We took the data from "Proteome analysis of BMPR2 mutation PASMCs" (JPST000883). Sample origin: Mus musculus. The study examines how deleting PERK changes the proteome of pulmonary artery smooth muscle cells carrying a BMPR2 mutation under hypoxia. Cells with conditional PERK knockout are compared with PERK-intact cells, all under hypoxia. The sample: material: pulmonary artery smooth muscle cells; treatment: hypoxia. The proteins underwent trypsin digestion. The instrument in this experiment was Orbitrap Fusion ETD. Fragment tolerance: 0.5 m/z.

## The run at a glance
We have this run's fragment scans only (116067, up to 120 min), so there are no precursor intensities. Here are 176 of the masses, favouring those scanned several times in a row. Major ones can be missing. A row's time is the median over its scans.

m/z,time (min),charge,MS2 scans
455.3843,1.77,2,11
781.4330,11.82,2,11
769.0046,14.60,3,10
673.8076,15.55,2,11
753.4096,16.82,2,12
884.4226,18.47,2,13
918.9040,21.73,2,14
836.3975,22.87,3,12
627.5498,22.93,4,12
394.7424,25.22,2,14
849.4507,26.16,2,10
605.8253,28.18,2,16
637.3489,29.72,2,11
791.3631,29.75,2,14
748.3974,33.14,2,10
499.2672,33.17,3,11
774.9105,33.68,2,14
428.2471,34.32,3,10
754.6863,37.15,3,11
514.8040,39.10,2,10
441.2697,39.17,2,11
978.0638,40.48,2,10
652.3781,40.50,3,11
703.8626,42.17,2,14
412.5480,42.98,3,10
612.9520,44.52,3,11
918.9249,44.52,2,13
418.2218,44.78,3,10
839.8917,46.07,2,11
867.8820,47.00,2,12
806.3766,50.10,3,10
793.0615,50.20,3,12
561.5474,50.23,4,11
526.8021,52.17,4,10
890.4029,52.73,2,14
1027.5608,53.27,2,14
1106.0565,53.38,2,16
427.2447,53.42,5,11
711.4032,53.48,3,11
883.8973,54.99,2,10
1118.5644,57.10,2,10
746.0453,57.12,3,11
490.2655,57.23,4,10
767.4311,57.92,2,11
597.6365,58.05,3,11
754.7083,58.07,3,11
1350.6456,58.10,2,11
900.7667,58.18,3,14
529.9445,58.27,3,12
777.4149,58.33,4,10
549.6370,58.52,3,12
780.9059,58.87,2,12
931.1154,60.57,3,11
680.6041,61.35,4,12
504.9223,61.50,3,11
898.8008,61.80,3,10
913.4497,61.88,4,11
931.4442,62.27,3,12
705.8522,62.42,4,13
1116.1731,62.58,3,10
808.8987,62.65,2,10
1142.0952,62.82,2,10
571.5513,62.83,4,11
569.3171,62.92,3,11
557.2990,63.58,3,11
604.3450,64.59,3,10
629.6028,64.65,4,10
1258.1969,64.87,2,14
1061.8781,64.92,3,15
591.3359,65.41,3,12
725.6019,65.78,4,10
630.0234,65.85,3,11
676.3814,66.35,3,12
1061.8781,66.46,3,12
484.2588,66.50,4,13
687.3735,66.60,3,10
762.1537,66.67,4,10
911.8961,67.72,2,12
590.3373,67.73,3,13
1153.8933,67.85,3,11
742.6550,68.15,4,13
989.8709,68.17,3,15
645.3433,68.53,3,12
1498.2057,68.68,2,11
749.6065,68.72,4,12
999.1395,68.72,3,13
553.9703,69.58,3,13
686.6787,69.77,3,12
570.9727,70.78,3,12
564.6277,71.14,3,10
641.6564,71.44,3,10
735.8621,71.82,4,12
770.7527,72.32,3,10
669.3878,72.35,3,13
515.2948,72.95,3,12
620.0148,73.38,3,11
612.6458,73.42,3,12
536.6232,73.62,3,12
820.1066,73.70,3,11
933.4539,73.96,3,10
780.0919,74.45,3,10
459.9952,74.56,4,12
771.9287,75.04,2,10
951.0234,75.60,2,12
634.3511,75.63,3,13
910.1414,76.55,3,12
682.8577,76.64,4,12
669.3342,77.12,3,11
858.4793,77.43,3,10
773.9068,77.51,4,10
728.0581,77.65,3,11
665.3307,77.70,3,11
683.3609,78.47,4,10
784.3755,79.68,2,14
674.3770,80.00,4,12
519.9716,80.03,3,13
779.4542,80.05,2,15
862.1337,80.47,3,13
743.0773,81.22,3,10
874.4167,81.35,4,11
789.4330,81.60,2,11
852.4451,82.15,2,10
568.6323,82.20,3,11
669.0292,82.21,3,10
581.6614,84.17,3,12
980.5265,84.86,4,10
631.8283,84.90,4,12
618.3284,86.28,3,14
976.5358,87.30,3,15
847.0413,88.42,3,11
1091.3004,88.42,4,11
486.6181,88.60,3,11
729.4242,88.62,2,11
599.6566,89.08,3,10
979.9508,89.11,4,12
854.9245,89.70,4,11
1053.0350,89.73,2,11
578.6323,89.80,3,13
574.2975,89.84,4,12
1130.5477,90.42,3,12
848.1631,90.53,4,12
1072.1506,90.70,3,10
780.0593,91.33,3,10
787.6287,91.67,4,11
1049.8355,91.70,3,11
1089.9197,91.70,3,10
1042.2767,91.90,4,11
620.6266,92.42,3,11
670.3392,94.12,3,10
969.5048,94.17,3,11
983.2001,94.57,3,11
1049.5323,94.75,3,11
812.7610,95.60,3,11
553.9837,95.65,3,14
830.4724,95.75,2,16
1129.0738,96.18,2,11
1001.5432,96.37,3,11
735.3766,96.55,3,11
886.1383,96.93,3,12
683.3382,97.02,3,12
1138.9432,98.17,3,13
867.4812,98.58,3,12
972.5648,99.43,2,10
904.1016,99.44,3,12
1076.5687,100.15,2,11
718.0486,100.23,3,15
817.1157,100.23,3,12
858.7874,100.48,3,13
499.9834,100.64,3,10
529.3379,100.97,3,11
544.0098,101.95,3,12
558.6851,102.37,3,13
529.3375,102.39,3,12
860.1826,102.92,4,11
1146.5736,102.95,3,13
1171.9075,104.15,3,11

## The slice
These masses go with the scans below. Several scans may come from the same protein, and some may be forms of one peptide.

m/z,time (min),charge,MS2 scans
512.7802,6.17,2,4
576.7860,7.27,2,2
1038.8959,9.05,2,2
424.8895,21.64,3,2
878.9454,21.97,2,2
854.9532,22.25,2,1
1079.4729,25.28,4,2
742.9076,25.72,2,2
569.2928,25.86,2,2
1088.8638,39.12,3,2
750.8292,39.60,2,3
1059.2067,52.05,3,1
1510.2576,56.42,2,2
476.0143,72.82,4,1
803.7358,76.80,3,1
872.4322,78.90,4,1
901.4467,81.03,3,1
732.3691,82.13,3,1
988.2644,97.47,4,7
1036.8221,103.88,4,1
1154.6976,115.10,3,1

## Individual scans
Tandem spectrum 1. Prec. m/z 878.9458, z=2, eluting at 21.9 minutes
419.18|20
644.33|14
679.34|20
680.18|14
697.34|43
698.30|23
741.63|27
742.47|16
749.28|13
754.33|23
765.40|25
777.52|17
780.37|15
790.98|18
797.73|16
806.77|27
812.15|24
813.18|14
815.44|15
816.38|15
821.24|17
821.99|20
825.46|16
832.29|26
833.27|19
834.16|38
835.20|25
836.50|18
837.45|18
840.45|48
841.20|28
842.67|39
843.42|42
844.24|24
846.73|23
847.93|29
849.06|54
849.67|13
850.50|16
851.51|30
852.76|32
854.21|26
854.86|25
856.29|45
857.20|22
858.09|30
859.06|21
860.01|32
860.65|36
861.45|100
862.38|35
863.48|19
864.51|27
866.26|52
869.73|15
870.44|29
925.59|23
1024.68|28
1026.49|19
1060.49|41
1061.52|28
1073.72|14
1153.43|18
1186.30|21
Possible sequences: {"DSSSVEKVLDQKEHR": "very likely"}
Fragment matches:
y5 697.34
y7 925.59
y8 1024.68
b8 832.29
b10 1060.49
y5-H2O 679.34
b8-NH3 815.44
y5 M+1 698.30
b10 M+1 1061.52

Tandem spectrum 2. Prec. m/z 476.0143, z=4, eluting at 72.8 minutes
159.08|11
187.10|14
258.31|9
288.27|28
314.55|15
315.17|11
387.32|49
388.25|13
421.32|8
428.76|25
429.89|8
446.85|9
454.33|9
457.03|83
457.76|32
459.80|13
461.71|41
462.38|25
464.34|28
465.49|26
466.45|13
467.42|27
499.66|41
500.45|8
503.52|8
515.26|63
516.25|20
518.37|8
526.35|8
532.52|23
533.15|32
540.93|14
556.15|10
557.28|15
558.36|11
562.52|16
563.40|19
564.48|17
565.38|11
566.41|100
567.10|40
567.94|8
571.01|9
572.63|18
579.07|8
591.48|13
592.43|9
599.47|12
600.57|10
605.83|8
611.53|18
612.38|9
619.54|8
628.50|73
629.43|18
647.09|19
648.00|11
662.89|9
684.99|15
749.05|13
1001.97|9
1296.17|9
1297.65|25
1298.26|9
Possible sequences: {"SVGMIAGGTGITPMLQVIR": "very likely"}
Fragment matches:
y2 288.27
y3 387.32
y4 515.26
y4^2 258.31
y5 628.50
y7^2 428.76
b2 187.10
y5-NH3 611.53
b15-H2O^2 684.99
b16-H2O^2 749.05
a2 159.08
y3 M+1 388.25
y4 M+1 516.25
y5-NH3 M+1 612.38
y5 M+1 629.43

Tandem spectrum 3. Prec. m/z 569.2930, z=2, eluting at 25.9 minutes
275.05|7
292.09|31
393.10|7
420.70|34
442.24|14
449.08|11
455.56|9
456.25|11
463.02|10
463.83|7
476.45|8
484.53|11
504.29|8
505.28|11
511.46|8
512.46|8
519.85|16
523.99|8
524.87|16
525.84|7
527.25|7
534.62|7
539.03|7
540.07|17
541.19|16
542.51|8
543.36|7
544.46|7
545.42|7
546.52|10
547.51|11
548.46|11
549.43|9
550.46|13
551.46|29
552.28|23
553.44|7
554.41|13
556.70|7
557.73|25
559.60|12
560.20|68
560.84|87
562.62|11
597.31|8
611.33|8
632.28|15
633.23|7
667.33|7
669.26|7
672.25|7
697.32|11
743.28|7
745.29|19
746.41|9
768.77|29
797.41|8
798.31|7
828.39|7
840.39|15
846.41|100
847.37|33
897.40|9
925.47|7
Possible sequences: {"YQTIEENIK": "toss-up"}
Fragment matches:
y5 632.28
y6 745.29
y7 846.41
b2 292.09
b3 393.10
y7-H2O 828.39
b2-NH3 275.05
parent-H2O^2 560.20
y5 M+1 633.23
y6 M+1 746.41
y7 M+1 847.37

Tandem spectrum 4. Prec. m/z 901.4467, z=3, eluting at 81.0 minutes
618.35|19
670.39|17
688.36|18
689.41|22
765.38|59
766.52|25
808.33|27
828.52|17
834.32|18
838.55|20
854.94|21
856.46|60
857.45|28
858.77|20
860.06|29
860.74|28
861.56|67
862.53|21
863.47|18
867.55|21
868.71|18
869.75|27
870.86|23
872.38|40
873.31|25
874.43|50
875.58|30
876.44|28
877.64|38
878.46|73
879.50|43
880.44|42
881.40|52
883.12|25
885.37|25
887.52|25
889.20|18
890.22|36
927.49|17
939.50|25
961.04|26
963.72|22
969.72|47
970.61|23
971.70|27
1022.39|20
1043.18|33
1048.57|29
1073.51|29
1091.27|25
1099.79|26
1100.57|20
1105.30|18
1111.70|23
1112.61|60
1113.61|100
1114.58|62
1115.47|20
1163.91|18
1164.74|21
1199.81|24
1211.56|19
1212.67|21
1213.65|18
Possible sequences: {"DVTYEEAKQFAEENGLLFLEASAK": "very likely"}
Fragment matches:
y6 618.35
y7 765.38
y8 878.46
y10 1048.57
y20^2 1112.61
b7 808.33
b10 1211.56
b15^2 856.46
b17^2 969.72
b18^2 1043.18
b19^2 1099.79
b21^2 1199.81
y7 M+1 766.52
y8 M+1 879.50

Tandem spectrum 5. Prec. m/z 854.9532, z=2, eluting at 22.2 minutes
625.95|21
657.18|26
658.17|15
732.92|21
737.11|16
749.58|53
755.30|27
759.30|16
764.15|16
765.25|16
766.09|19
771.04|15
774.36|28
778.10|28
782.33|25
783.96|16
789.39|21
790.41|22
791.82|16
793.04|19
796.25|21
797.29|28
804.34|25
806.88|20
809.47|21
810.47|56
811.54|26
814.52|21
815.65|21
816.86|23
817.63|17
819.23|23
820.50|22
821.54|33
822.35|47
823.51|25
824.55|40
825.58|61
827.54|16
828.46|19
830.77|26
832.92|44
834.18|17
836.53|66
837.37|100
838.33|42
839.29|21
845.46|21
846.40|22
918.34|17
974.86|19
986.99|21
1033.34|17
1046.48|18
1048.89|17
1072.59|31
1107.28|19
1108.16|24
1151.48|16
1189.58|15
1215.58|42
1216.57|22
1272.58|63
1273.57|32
Possible sequences: {"GPGPKGPSGTVSEAQLAR": "very likely"}
Fragment matches:
y7 774.36
y12 1215.58
y13 1272.58
y15^2 749.58
y16^2 778.10
b10 836.53
b13 1151.48
b11-NH3 918.34
y12 M+1 1216.57
y13 M+1 1273.57

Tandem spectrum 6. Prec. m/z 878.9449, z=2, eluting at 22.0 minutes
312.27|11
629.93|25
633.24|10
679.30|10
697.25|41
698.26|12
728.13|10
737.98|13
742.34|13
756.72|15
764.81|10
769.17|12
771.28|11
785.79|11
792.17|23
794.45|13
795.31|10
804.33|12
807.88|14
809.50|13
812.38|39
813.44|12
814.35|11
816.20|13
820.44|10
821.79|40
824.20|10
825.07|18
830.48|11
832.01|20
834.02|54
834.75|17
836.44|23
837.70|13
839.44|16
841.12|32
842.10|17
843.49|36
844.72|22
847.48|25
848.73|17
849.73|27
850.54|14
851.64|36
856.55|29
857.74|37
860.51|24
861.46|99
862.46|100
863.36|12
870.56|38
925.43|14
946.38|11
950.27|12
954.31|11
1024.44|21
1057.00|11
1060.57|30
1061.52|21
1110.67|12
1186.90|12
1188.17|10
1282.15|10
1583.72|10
The same precursor as scan 1 and at about the same time. The peaks in common include that scan's b10, y5, y7 and y8.
Possible sequences: {"DSSSVEKVLDQKEHR": "near certain"}
Fragment matches:
y2 312.27
y5 697.25
y6 812.38
y7 925.43
y8 1024.44
y14^2 821.79
b10 1060.57
y5-H2O 679.30
y5 M+1 698.26
y6 M+1 813.44
b10 M+1 1061.52

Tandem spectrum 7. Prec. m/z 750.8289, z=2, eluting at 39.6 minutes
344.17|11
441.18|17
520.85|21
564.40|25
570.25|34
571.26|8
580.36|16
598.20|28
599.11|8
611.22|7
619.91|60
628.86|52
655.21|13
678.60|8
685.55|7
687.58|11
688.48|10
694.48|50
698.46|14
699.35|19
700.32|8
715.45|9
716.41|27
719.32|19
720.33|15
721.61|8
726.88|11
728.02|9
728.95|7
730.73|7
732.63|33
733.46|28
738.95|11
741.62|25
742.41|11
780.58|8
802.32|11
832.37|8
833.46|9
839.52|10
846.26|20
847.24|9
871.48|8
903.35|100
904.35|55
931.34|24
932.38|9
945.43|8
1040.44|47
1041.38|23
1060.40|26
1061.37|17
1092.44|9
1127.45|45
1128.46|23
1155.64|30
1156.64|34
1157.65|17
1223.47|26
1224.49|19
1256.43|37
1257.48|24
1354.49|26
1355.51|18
Possible sequences: {"LMESHGFEEYMK": "near certain"}
Fragment matches:
y3 441.18
y4 570.25
y5 699.35
y6 846.26
y7 903.35
y8 1040.44
y8^2 520.85
y9 1127.45
y9^2 564.40
y10 1256.43
y10^2 628.86
y11^2 694.48
b5 598.20
b6 655.21
b7 802.32
b8 931.34
b9 1060.40
b10 1223.47
b11 1354.49
y10-H2O^2 619.91
y4 M+1 571.26
b5 M+1 599.11
y5 M+1 700.32
y6 M+1 847.24
y7 M+1 904.35
b8 M+1 932.38
y8 M+1 1041.38
b9 M+1 1061.37
y9 M+1 1128.46
b10 M+1 1224.49
y10 M+1 1257.48
b11 M+1 1355.51

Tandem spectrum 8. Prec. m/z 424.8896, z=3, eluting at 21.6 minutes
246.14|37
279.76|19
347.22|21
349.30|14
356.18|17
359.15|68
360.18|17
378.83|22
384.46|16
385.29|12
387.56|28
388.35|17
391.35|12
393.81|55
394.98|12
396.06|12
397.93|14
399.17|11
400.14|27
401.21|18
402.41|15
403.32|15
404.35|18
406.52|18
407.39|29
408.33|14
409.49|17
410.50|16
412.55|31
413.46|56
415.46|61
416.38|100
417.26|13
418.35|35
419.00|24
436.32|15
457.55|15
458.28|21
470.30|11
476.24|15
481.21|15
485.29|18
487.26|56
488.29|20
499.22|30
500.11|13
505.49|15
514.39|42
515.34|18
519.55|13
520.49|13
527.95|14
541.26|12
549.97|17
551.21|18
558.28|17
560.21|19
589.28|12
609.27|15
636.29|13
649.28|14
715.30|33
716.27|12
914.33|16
Possible sequences: {"GPSGTVSEAQLAR": "near certain"}
Fragment matches:
y2 246.14
y3 359.15
y4 487.26
y5 558.28
y5^2 279.76
b5 400.14
b6 499.22
b8 715.30
b9^2 393.81
b10 914.33
b11^2 514.39
b12^2 549.97
b6-H2O 481.21
y3 M+1 360.18
y4 M+1 488.29
b6 M+1 500.11
b8 M+1 716.27

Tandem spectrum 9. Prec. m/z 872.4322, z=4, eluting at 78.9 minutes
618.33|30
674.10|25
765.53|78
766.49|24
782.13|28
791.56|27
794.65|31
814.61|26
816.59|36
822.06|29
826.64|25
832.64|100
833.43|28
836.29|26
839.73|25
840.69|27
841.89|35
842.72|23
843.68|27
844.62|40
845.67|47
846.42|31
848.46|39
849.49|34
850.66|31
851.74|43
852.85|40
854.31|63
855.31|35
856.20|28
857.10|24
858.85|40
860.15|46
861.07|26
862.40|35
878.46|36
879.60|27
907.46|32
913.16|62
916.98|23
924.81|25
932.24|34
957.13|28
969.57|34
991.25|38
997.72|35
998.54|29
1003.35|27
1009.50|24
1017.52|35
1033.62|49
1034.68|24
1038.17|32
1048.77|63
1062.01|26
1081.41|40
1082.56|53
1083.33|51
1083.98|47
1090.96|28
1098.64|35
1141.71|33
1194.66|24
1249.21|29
Possible sequences: {"ADLEAQRDVTYEEAKQFAEENGLLFLEASAK at M+1": "toss-up", "ADLEAQRDVTYEEAKQFAEEN(+0.98)GLLFLEASAK": "long shot"}
Fragment matches (best match):
y6 618.33
y7 765.53
y8 878.46
y10 1048.77
b16^2 924.81
b18^2 1033.62
b25^3 957.13
y7 M+1 766.49

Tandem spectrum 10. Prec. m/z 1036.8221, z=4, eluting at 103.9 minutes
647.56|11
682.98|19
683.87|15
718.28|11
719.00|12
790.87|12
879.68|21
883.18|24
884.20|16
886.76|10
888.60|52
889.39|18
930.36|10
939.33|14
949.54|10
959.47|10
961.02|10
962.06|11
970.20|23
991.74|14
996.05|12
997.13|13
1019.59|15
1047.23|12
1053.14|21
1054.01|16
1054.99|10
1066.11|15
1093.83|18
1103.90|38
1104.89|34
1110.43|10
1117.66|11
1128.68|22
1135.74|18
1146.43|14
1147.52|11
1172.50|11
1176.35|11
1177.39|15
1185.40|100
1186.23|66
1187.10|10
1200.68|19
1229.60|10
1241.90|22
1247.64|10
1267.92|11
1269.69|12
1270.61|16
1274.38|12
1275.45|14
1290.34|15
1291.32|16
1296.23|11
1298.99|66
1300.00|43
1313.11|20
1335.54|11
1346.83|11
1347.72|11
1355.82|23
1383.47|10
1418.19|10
Possible sequences: {"QLSLSPEEYVFAALNLYTDIINIFLYILTIIGRAKE": "very likely"}
Fragment matches:
y18^2 1053.14
y19^2 1103.90
y20^2 1185.40
y21^2 1241.90
y22^2 1298.99
b10 1146.43
b16^2 888.60
b10 M+1 1147.52

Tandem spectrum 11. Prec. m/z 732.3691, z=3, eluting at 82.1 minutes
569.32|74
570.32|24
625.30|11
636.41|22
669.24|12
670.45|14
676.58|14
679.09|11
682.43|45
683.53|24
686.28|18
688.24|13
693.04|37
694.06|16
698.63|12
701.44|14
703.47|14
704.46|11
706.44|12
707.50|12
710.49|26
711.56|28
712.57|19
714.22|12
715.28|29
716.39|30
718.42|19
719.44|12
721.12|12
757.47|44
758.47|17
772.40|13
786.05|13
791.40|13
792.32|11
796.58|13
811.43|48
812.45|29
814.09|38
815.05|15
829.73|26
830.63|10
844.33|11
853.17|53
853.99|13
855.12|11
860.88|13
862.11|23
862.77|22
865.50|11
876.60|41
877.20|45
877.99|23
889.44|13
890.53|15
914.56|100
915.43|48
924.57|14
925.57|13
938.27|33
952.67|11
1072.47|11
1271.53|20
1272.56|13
Possible sequences: {"EYFGQFGEIEAIELPIDPK": "very likely"}
Fragment matches:
y5 569.32
y6 682.43
y7 811.43
y8 924.57
y14^2 786.05
b5 625.30
b6 772.40
b11 1271.53
b11^2 636.41
b12^2 693.04
b13^2 757.47
b14^2 814.09
y5 M+1 570.32
y6 M+1 683.53
y7 M+1 812.45
b11 M+1 1272.56

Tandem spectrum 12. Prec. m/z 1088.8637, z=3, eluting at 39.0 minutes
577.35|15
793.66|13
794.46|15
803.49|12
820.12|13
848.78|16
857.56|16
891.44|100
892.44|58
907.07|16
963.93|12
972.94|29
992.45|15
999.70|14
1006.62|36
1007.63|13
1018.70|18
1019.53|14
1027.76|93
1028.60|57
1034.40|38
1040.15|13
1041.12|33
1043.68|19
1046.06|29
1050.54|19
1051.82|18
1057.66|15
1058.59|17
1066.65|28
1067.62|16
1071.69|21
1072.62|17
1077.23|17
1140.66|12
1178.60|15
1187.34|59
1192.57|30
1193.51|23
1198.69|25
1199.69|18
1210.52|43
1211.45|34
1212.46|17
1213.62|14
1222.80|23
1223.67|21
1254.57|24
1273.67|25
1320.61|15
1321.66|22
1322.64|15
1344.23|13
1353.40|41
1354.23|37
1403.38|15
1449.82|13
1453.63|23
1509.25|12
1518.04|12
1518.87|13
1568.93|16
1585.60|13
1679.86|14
Possible sequences: {"KTETVC(+57.02)TFQDGALVQ(+0.98)HQQWDGKESTITR": "long shot", "KTETVC(+57.02)TFQDGALVQHQ(+0.98)QWDGKESTITR": "long shot", "KTETVC(+57.02)TFQ(+0.98)DGALVQHQQWDGKESTITR": "long shot", "KTETVC(+57.02)TFQDGALVQHQQ(+0.98)WDGKESTITR": "long shot"}
The fragments leave the site open.
Fragment matches (best match):
y5 577.35
y8 891.44
y9 1006.62
y10 1192.57
y11 1320.61
y13 1585.60
y13^2 793.66
y17^2 999.70
y18^2 1027.76
y22^2 1273.67
y23^2 1353.40
y24^2 1403.38
y25^2 1453.63
y26^2 1518.04
y27^2 1568.93
b10 1210.52
b15 1679.86
b17^2 972.94
b20^2 1187.34
b20-H2O^2 1178.60
y16^2 or b17-H2O^2 963.93
y8 M+1 892.44
y9 M+1 1007.63
b10 M+1 1211.45

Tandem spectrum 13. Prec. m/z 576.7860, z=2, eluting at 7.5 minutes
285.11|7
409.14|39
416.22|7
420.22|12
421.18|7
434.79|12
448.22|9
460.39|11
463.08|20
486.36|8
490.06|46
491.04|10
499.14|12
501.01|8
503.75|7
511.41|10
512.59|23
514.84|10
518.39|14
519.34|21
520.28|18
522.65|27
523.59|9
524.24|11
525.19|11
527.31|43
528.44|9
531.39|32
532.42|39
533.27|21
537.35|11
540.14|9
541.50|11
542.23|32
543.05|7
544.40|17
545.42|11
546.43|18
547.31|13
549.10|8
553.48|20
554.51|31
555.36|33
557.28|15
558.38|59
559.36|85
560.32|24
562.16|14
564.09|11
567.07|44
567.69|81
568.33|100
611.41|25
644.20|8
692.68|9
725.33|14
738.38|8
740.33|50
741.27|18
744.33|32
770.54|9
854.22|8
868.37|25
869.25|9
Possible sequences: {"VGQKESDYAR": "near certain"}
Fragment matches:
y3 409.14
y4 524.24
y6 740.33
y7 868.37
y7^2 434.79
y9^2 527.31
b3 285.11
b5 542.23
b7 744.33
parent-H2O^2 567.69
b5 M+1 543.05
y6 M+1 741.27
y7 M+1 869.25

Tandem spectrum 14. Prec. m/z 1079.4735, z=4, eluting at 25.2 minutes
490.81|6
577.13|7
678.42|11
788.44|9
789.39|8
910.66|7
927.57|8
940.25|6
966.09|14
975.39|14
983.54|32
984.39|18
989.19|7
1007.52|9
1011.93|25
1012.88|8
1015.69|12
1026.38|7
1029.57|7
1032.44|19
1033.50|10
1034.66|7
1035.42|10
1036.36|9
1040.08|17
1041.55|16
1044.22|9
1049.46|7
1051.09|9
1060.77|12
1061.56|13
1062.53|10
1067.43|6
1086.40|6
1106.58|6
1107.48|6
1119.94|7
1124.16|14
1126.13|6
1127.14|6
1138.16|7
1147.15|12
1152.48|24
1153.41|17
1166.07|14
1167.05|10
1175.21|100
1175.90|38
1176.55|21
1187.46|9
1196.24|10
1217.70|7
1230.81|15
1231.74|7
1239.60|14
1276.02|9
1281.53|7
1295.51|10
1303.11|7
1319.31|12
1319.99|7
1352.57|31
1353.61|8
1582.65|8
Possible sequences: {"MQVDQEEPHTEEQQQQPQTPAENKAESEEMETSQAGSK at M+1": "toss-up", "MQ(+0.98)VDQEEPHTEEQQQQPQTPAENKAESEEMETSQAGSK": "long shot", "MQVDQEEPHTEEQ(+0.98)QQQPQTPAENKAESEEMETSQAGSK": "long shot", "MQVDQ(+0.98)EEPHTEEQQQQPQTPAENKAESEEMETSQAGSK": "long shot"}
Fragment matches (best match):
y6 577.13
y7 678.42
y10 1067.43
y19^2 1011.93
y22^2 1175.21
y24^2 1303.11
y30^3 1119.94
y31^3 1152.48
y35^3 1319.31
b16^2 983.54
b21^2 1230.81
b22^2 1295.51
y10-H2O 1049.46
y22-H2O^2 1166.07
b8-NH3 940.25
b23^2 or y36^3 1352.57

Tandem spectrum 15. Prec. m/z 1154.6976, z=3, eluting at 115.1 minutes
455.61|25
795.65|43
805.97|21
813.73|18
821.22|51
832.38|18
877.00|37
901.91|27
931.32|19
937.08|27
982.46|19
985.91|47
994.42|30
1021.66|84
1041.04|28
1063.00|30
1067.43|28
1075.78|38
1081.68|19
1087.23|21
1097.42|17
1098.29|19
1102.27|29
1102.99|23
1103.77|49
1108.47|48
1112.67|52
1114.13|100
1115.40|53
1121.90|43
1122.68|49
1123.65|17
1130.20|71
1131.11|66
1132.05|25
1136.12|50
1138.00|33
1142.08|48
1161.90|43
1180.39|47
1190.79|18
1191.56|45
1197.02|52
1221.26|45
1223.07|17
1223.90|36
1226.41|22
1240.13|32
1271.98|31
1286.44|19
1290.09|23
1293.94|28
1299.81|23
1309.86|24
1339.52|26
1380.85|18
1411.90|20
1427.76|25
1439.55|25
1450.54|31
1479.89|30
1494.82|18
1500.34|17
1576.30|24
Possible sequences: unidentified

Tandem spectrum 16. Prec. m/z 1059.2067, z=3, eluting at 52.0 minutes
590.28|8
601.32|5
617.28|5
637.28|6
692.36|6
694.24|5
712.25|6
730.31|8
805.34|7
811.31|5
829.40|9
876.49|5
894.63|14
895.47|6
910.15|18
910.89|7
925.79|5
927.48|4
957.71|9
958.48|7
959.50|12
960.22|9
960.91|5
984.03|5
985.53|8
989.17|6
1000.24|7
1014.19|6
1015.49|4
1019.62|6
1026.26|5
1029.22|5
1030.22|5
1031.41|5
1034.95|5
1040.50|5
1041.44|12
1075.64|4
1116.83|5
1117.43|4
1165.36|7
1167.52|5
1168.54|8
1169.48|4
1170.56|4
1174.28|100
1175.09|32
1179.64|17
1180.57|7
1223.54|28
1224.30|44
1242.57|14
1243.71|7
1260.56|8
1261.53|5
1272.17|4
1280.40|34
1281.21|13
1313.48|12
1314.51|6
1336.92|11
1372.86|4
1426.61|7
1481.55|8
Possible sequences: {"SSEEALIVPPDAVAVDC(+57.02)KDPGDVVPVGQRR": "very likely"}
Fragment matches:
y11 1179.64
y18^2 984.03
y19^2 1019.62
y22^2 1174.28
y24^2 1280.40
y25^2 1336.92
b6 617.28
b7 730.31
b8 829.40
y23^2 or b24-H2O^2 1223.54
y11 M+1 1180.57

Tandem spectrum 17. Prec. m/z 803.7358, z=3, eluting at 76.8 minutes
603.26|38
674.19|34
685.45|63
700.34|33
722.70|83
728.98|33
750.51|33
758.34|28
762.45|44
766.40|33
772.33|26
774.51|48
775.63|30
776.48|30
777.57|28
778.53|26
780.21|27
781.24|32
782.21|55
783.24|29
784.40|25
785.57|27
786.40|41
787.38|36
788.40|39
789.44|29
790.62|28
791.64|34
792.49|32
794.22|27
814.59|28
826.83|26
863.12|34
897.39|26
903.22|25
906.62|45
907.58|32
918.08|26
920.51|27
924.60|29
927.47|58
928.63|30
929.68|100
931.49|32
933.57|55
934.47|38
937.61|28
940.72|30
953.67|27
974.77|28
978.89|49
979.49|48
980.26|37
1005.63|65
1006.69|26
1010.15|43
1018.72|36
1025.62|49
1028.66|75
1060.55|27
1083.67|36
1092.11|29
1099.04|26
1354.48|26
Relative to scan 7, this peptide measures about 908.54 Da heavier. Recurring here: that scan's b8, b9 and b11. Shifted by that mass, divided by the ion's charge: scan 7's y9^2 to 1018.72 (y18^2 here).
Possible sequences: {"LMESHGFEEYMKELGVGLALR": "near certain"}
Fragment matches:
y7 685.45
y9 927.47
y16^2 906.62
y18^2 1018.72
y19^3 722.70
b8 931.49
b9 1060.55
b11 1354.48
b14^2 863.12
y9 M+1 928.63

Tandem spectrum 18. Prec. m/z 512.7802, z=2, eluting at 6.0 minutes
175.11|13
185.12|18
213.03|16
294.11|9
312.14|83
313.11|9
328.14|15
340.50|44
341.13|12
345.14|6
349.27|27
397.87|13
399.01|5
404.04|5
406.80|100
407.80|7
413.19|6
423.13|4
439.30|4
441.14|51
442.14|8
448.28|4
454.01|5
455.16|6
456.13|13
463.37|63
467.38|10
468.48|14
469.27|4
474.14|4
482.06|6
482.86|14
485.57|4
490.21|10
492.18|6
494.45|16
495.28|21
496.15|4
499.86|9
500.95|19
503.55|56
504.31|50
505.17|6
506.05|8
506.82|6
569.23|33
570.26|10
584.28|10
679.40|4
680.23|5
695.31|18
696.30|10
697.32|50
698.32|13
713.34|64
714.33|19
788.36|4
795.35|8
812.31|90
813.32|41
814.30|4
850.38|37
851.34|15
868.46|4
Compared with scan 6, this peptide measures about 732.33 Da lighter. The peaks in common include that scan's y2, y5 and y6. Moved by the same mass: that scan's b10 to 328.14 (b3 here).
Possible sequences: {"VLDQKEHR": "near certain"}
Fragment matches:
y1 175.11
y2 312.14
y3 441.14
y4 569.23
y5 697.32
y5^2 349.27
y6 812.31
y6^2 406.80
y7^2 463.37
b2 213.03
b3 328.14
b4 456.13
b5 584.28
b6 713.34
b7 850.38
y2-H2O 294.11
y3-H2O 423.13
y5-H2O 679.40
y5-NH3 680.23
y6-NH3 795.35
b4-NH3 439.30
b6-H2O 695.31
a2 185.12
parent-H2O^2 503.55
y3 M+1 442.14
y4 M+1 570.26
y5 M+1 698.32
b6 M+1 714.33
y6 M+1 813.32
b7 M+1 851.34

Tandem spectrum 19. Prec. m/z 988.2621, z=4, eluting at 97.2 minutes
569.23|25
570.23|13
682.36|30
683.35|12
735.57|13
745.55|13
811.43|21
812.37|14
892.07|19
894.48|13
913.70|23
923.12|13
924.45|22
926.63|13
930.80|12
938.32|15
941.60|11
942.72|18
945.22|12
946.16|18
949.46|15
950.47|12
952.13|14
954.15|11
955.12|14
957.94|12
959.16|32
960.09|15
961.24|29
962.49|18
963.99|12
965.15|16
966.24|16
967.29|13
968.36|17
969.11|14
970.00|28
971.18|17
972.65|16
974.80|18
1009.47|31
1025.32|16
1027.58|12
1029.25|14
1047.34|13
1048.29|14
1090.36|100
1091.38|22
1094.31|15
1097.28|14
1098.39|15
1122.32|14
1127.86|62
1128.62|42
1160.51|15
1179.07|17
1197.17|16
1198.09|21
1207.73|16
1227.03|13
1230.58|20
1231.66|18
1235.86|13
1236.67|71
Possible sequences: {"IFVGGLNPEATEEKIREYFGQFGEIEAIELPIDPK at M+1": "likely"}
Fragment matches:
y5 569.23
y6 682.36
y7 811.43
y8 924.45
y17^2 952.13
b27^3 1009.47
b30^3 1127.86
b17^2 or b25^3 942.72
y6 M+1 683.35
y7 M+1 812.37

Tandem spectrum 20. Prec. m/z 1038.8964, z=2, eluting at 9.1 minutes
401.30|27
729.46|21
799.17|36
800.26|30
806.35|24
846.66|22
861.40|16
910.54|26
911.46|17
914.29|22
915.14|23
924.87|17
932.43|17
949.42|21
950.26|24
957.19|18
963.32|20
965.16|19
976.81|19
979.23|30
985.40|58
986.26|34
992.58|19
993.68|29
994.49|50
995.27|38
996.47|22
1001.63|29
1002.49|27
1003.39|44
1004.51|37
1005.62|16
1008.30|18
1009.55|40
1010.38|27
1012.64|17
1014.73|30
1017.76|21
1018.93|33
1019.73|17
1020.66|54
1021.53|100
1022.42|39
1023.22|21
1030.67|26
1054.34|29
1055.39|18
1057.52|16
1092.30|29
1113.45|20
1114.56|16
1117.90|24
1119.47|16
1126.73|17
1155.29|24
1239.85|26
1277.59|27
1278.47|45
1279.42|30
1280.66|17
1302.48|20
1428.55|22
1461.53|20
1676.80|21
Possible sequences: {"C(+57.02)AQGC(+57.02)VC(+57.02)KGAADKC(+57.02)TC(+57.02)C(+57.02)A": "very likely"}
Fragment matches:
y6 799.17
y7 914.29
y8 985.40
y10 1113.45
b9 1021.53
b10 1092.30
b12 1278.47
b17^2 994.49
b9-H2O 1003.39
parent-NH3^2 1030.67
y8 M+1 986.26
b9 M+1 1022.42
y10 M+1 1114.56
b12 M+1 1279.42

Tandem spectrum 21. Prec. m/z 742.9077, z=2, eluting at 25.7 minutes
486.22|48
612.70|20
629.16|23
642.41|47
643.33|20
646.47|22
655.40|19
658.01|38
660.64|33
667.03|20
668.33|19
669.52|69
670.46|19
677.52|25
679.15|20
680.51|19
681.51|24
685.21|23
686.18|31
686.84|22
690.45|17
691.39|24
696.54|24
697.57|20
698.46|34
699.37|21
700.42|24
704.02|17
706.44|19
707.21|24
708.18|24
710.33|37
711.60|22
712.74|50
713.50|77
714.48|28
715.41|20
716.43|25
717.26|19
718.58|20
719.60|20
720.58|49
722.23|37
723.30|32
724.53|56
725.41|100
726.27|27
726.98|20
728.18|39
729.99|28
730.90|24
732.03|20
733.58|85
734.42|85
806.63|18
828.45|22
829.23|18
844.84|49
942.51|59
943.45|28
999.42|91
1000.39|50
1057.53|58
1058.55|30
Possible sequences: {"IGGTVDNSVRPKLE": "near certain"}
Fragment matches:
y4 486.22
y5 642.41
y7 828.45
y8 942.51
y9 1057.53
y12^2 658.01
b10 999.42
b13^2 669.52
parent-H2O^2 733.58
y5 M+1 643.33
y8 M+1 943.45
b10 M+1 1000.39
y9 M+1 1058.55

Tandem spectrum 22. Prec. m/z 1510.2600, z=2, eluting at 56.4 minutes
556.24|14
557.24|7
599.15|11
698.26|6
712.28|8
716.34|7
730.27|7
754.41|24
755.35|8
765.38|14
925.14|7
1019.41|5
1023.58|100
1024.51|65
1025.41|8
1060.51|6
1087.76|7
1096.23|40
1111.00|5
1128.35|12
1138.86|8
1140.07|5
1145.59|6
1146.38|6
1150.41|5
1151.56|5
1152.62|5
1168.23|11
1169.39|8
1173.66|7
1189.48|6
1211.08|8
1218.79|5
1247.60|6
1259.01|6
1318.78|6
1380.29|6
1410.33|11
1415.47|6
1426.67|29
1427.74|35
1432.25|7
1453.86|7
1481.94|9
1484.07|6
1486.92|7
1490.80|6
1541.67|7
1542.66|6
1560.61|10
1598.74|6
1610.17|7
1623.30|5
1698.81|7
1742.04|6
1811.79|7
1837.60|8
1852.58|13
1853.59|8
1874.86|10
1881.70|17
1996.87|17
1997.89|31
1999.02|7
Against scan 16, the neutral mass is about 156.09 Da lighter. The peaks in common include that scan's b7. Moved by the same mass, divided by the ion's charge: that scan's y11 to 1023.58 (y10 here), y22^2 to 1096.23 (y21^2 here).
Possible sequences: {"SSEEALIVPPDAVAVDC(+57.02)KDPGDVVPVGQR": "very likely"}
Fragment matches:
y5 556.24
y7 754.41
y10 1023.58
y13 1426.67
y14 1541.67
y21^2 1096.23
y22^2 1145.59
b7 730.27
b6-H2O 599.15
b7-H2O 712.28
y18 or b18 1881.70
y19 or b19 1996.87
y7 M+1 755.35
y10 M+1 1024.51
y14 M+1 1542.66

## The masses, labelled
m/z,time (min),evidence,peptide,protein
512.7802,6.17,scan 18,VLDQKEHR,Hnrnpab
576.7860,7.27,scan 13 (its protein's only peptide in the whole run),VGQKESDYAR,Ifngr1 (rests on one peptide)
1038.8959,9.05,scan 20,C(+57.02)AQGC(+57.02)VC(+57.02)KGAADKC(+57.02)TC(+57.02)C(+57.02)A,Mt1
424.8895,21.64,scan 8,GPSGTVSEAQLAR,Myof
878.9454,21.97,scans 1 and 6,DSSSVEKVLDQKEHR,Hnrnpab
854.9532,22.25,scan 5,GPGPKGPSGTVSEAQLAR,Myof
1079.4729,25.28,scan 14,MQVDQEEPHTEEQQQQPQTPAENKAESEEMETSQAGSK at M+1 (only a guess),"Hspa4, if the peptide is right"
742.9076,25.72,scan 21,IGGTVDNSVRPKLE,Ano6
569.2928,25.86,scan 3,YQTIEENIK (only a guess),"Itm2b, if the peptide is right"
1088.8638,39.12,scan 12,KTETVC(+57.02)TFQDGALVQ(+0.98)HQQWDGKESTITR (site uncertain),Fabp5
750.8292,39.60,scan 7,LMESHGFEEYMK,Fabp5
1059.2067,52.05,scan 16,SSEEALIVPPDAVAVDC(+57.02)KDPGDVVPVGQRR,Itm2b
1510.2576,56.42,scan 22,SSEEALIVPPDAVAVDC(+57.02)KDPGDVVPVGQR,Itm2b
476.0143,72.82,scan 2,SVGMIAGGTGITPMLQVIR,Cyb5r3
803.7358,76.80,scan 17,LMESHGFEEYMKELGVGLALR,Fabp5
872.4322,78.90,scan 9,ADLEAQRDVTYEEAKQFAEENGLLFLEASAK at M+1 (uncertain),"Rab14, if the peptide is right"
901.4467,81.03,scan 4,DVTYEEAKQFAEENGLLFLEASAK,Rab14
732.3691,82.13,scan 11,EYFGQFGEIEAIELPIDPK,Hnrnpab
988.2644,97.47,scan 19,IFVGGLNPEATEEKIREYFGQFGEIEAIELPIDPK at M+1 (uncertain),"Hnrnpab, if the peptide is right"
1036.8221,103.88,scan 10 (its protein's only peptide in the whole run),QLSLSPEEYVFAALNLYTDIINIFLYILTIIGRAKE,Grina (rests on one peptide)
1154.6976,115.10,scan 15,no label,-

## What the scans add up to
- Scans 1, 6, 11 and 18: 3 peptides of Heterogeneous nuclear ribonucleoprotein A/B (Hnrnpab, Q99020). These scans cover residues 125-139 and 177-195 of its 285 residues. Scan 19 may belong here too.
- Scans 5 and 8: 2 peptides of Myoferlin (Myof, Q69ZN7). These scans cover residues 163-180 of its 2048 residues.
- Scans 7, 12 and 17: 3 peptides of Fatty acid-binding protein 5 (Fabp5, Q05816). These scans cover residues 13-33 and 82-109 of its 135 residues.
- Scans 16 and 22: 2 peptides of Integral membrane protein 2B (Itm2b, O89051). These scans cover residues 22-51 of its 266 residues. Scan 3 may belong here too.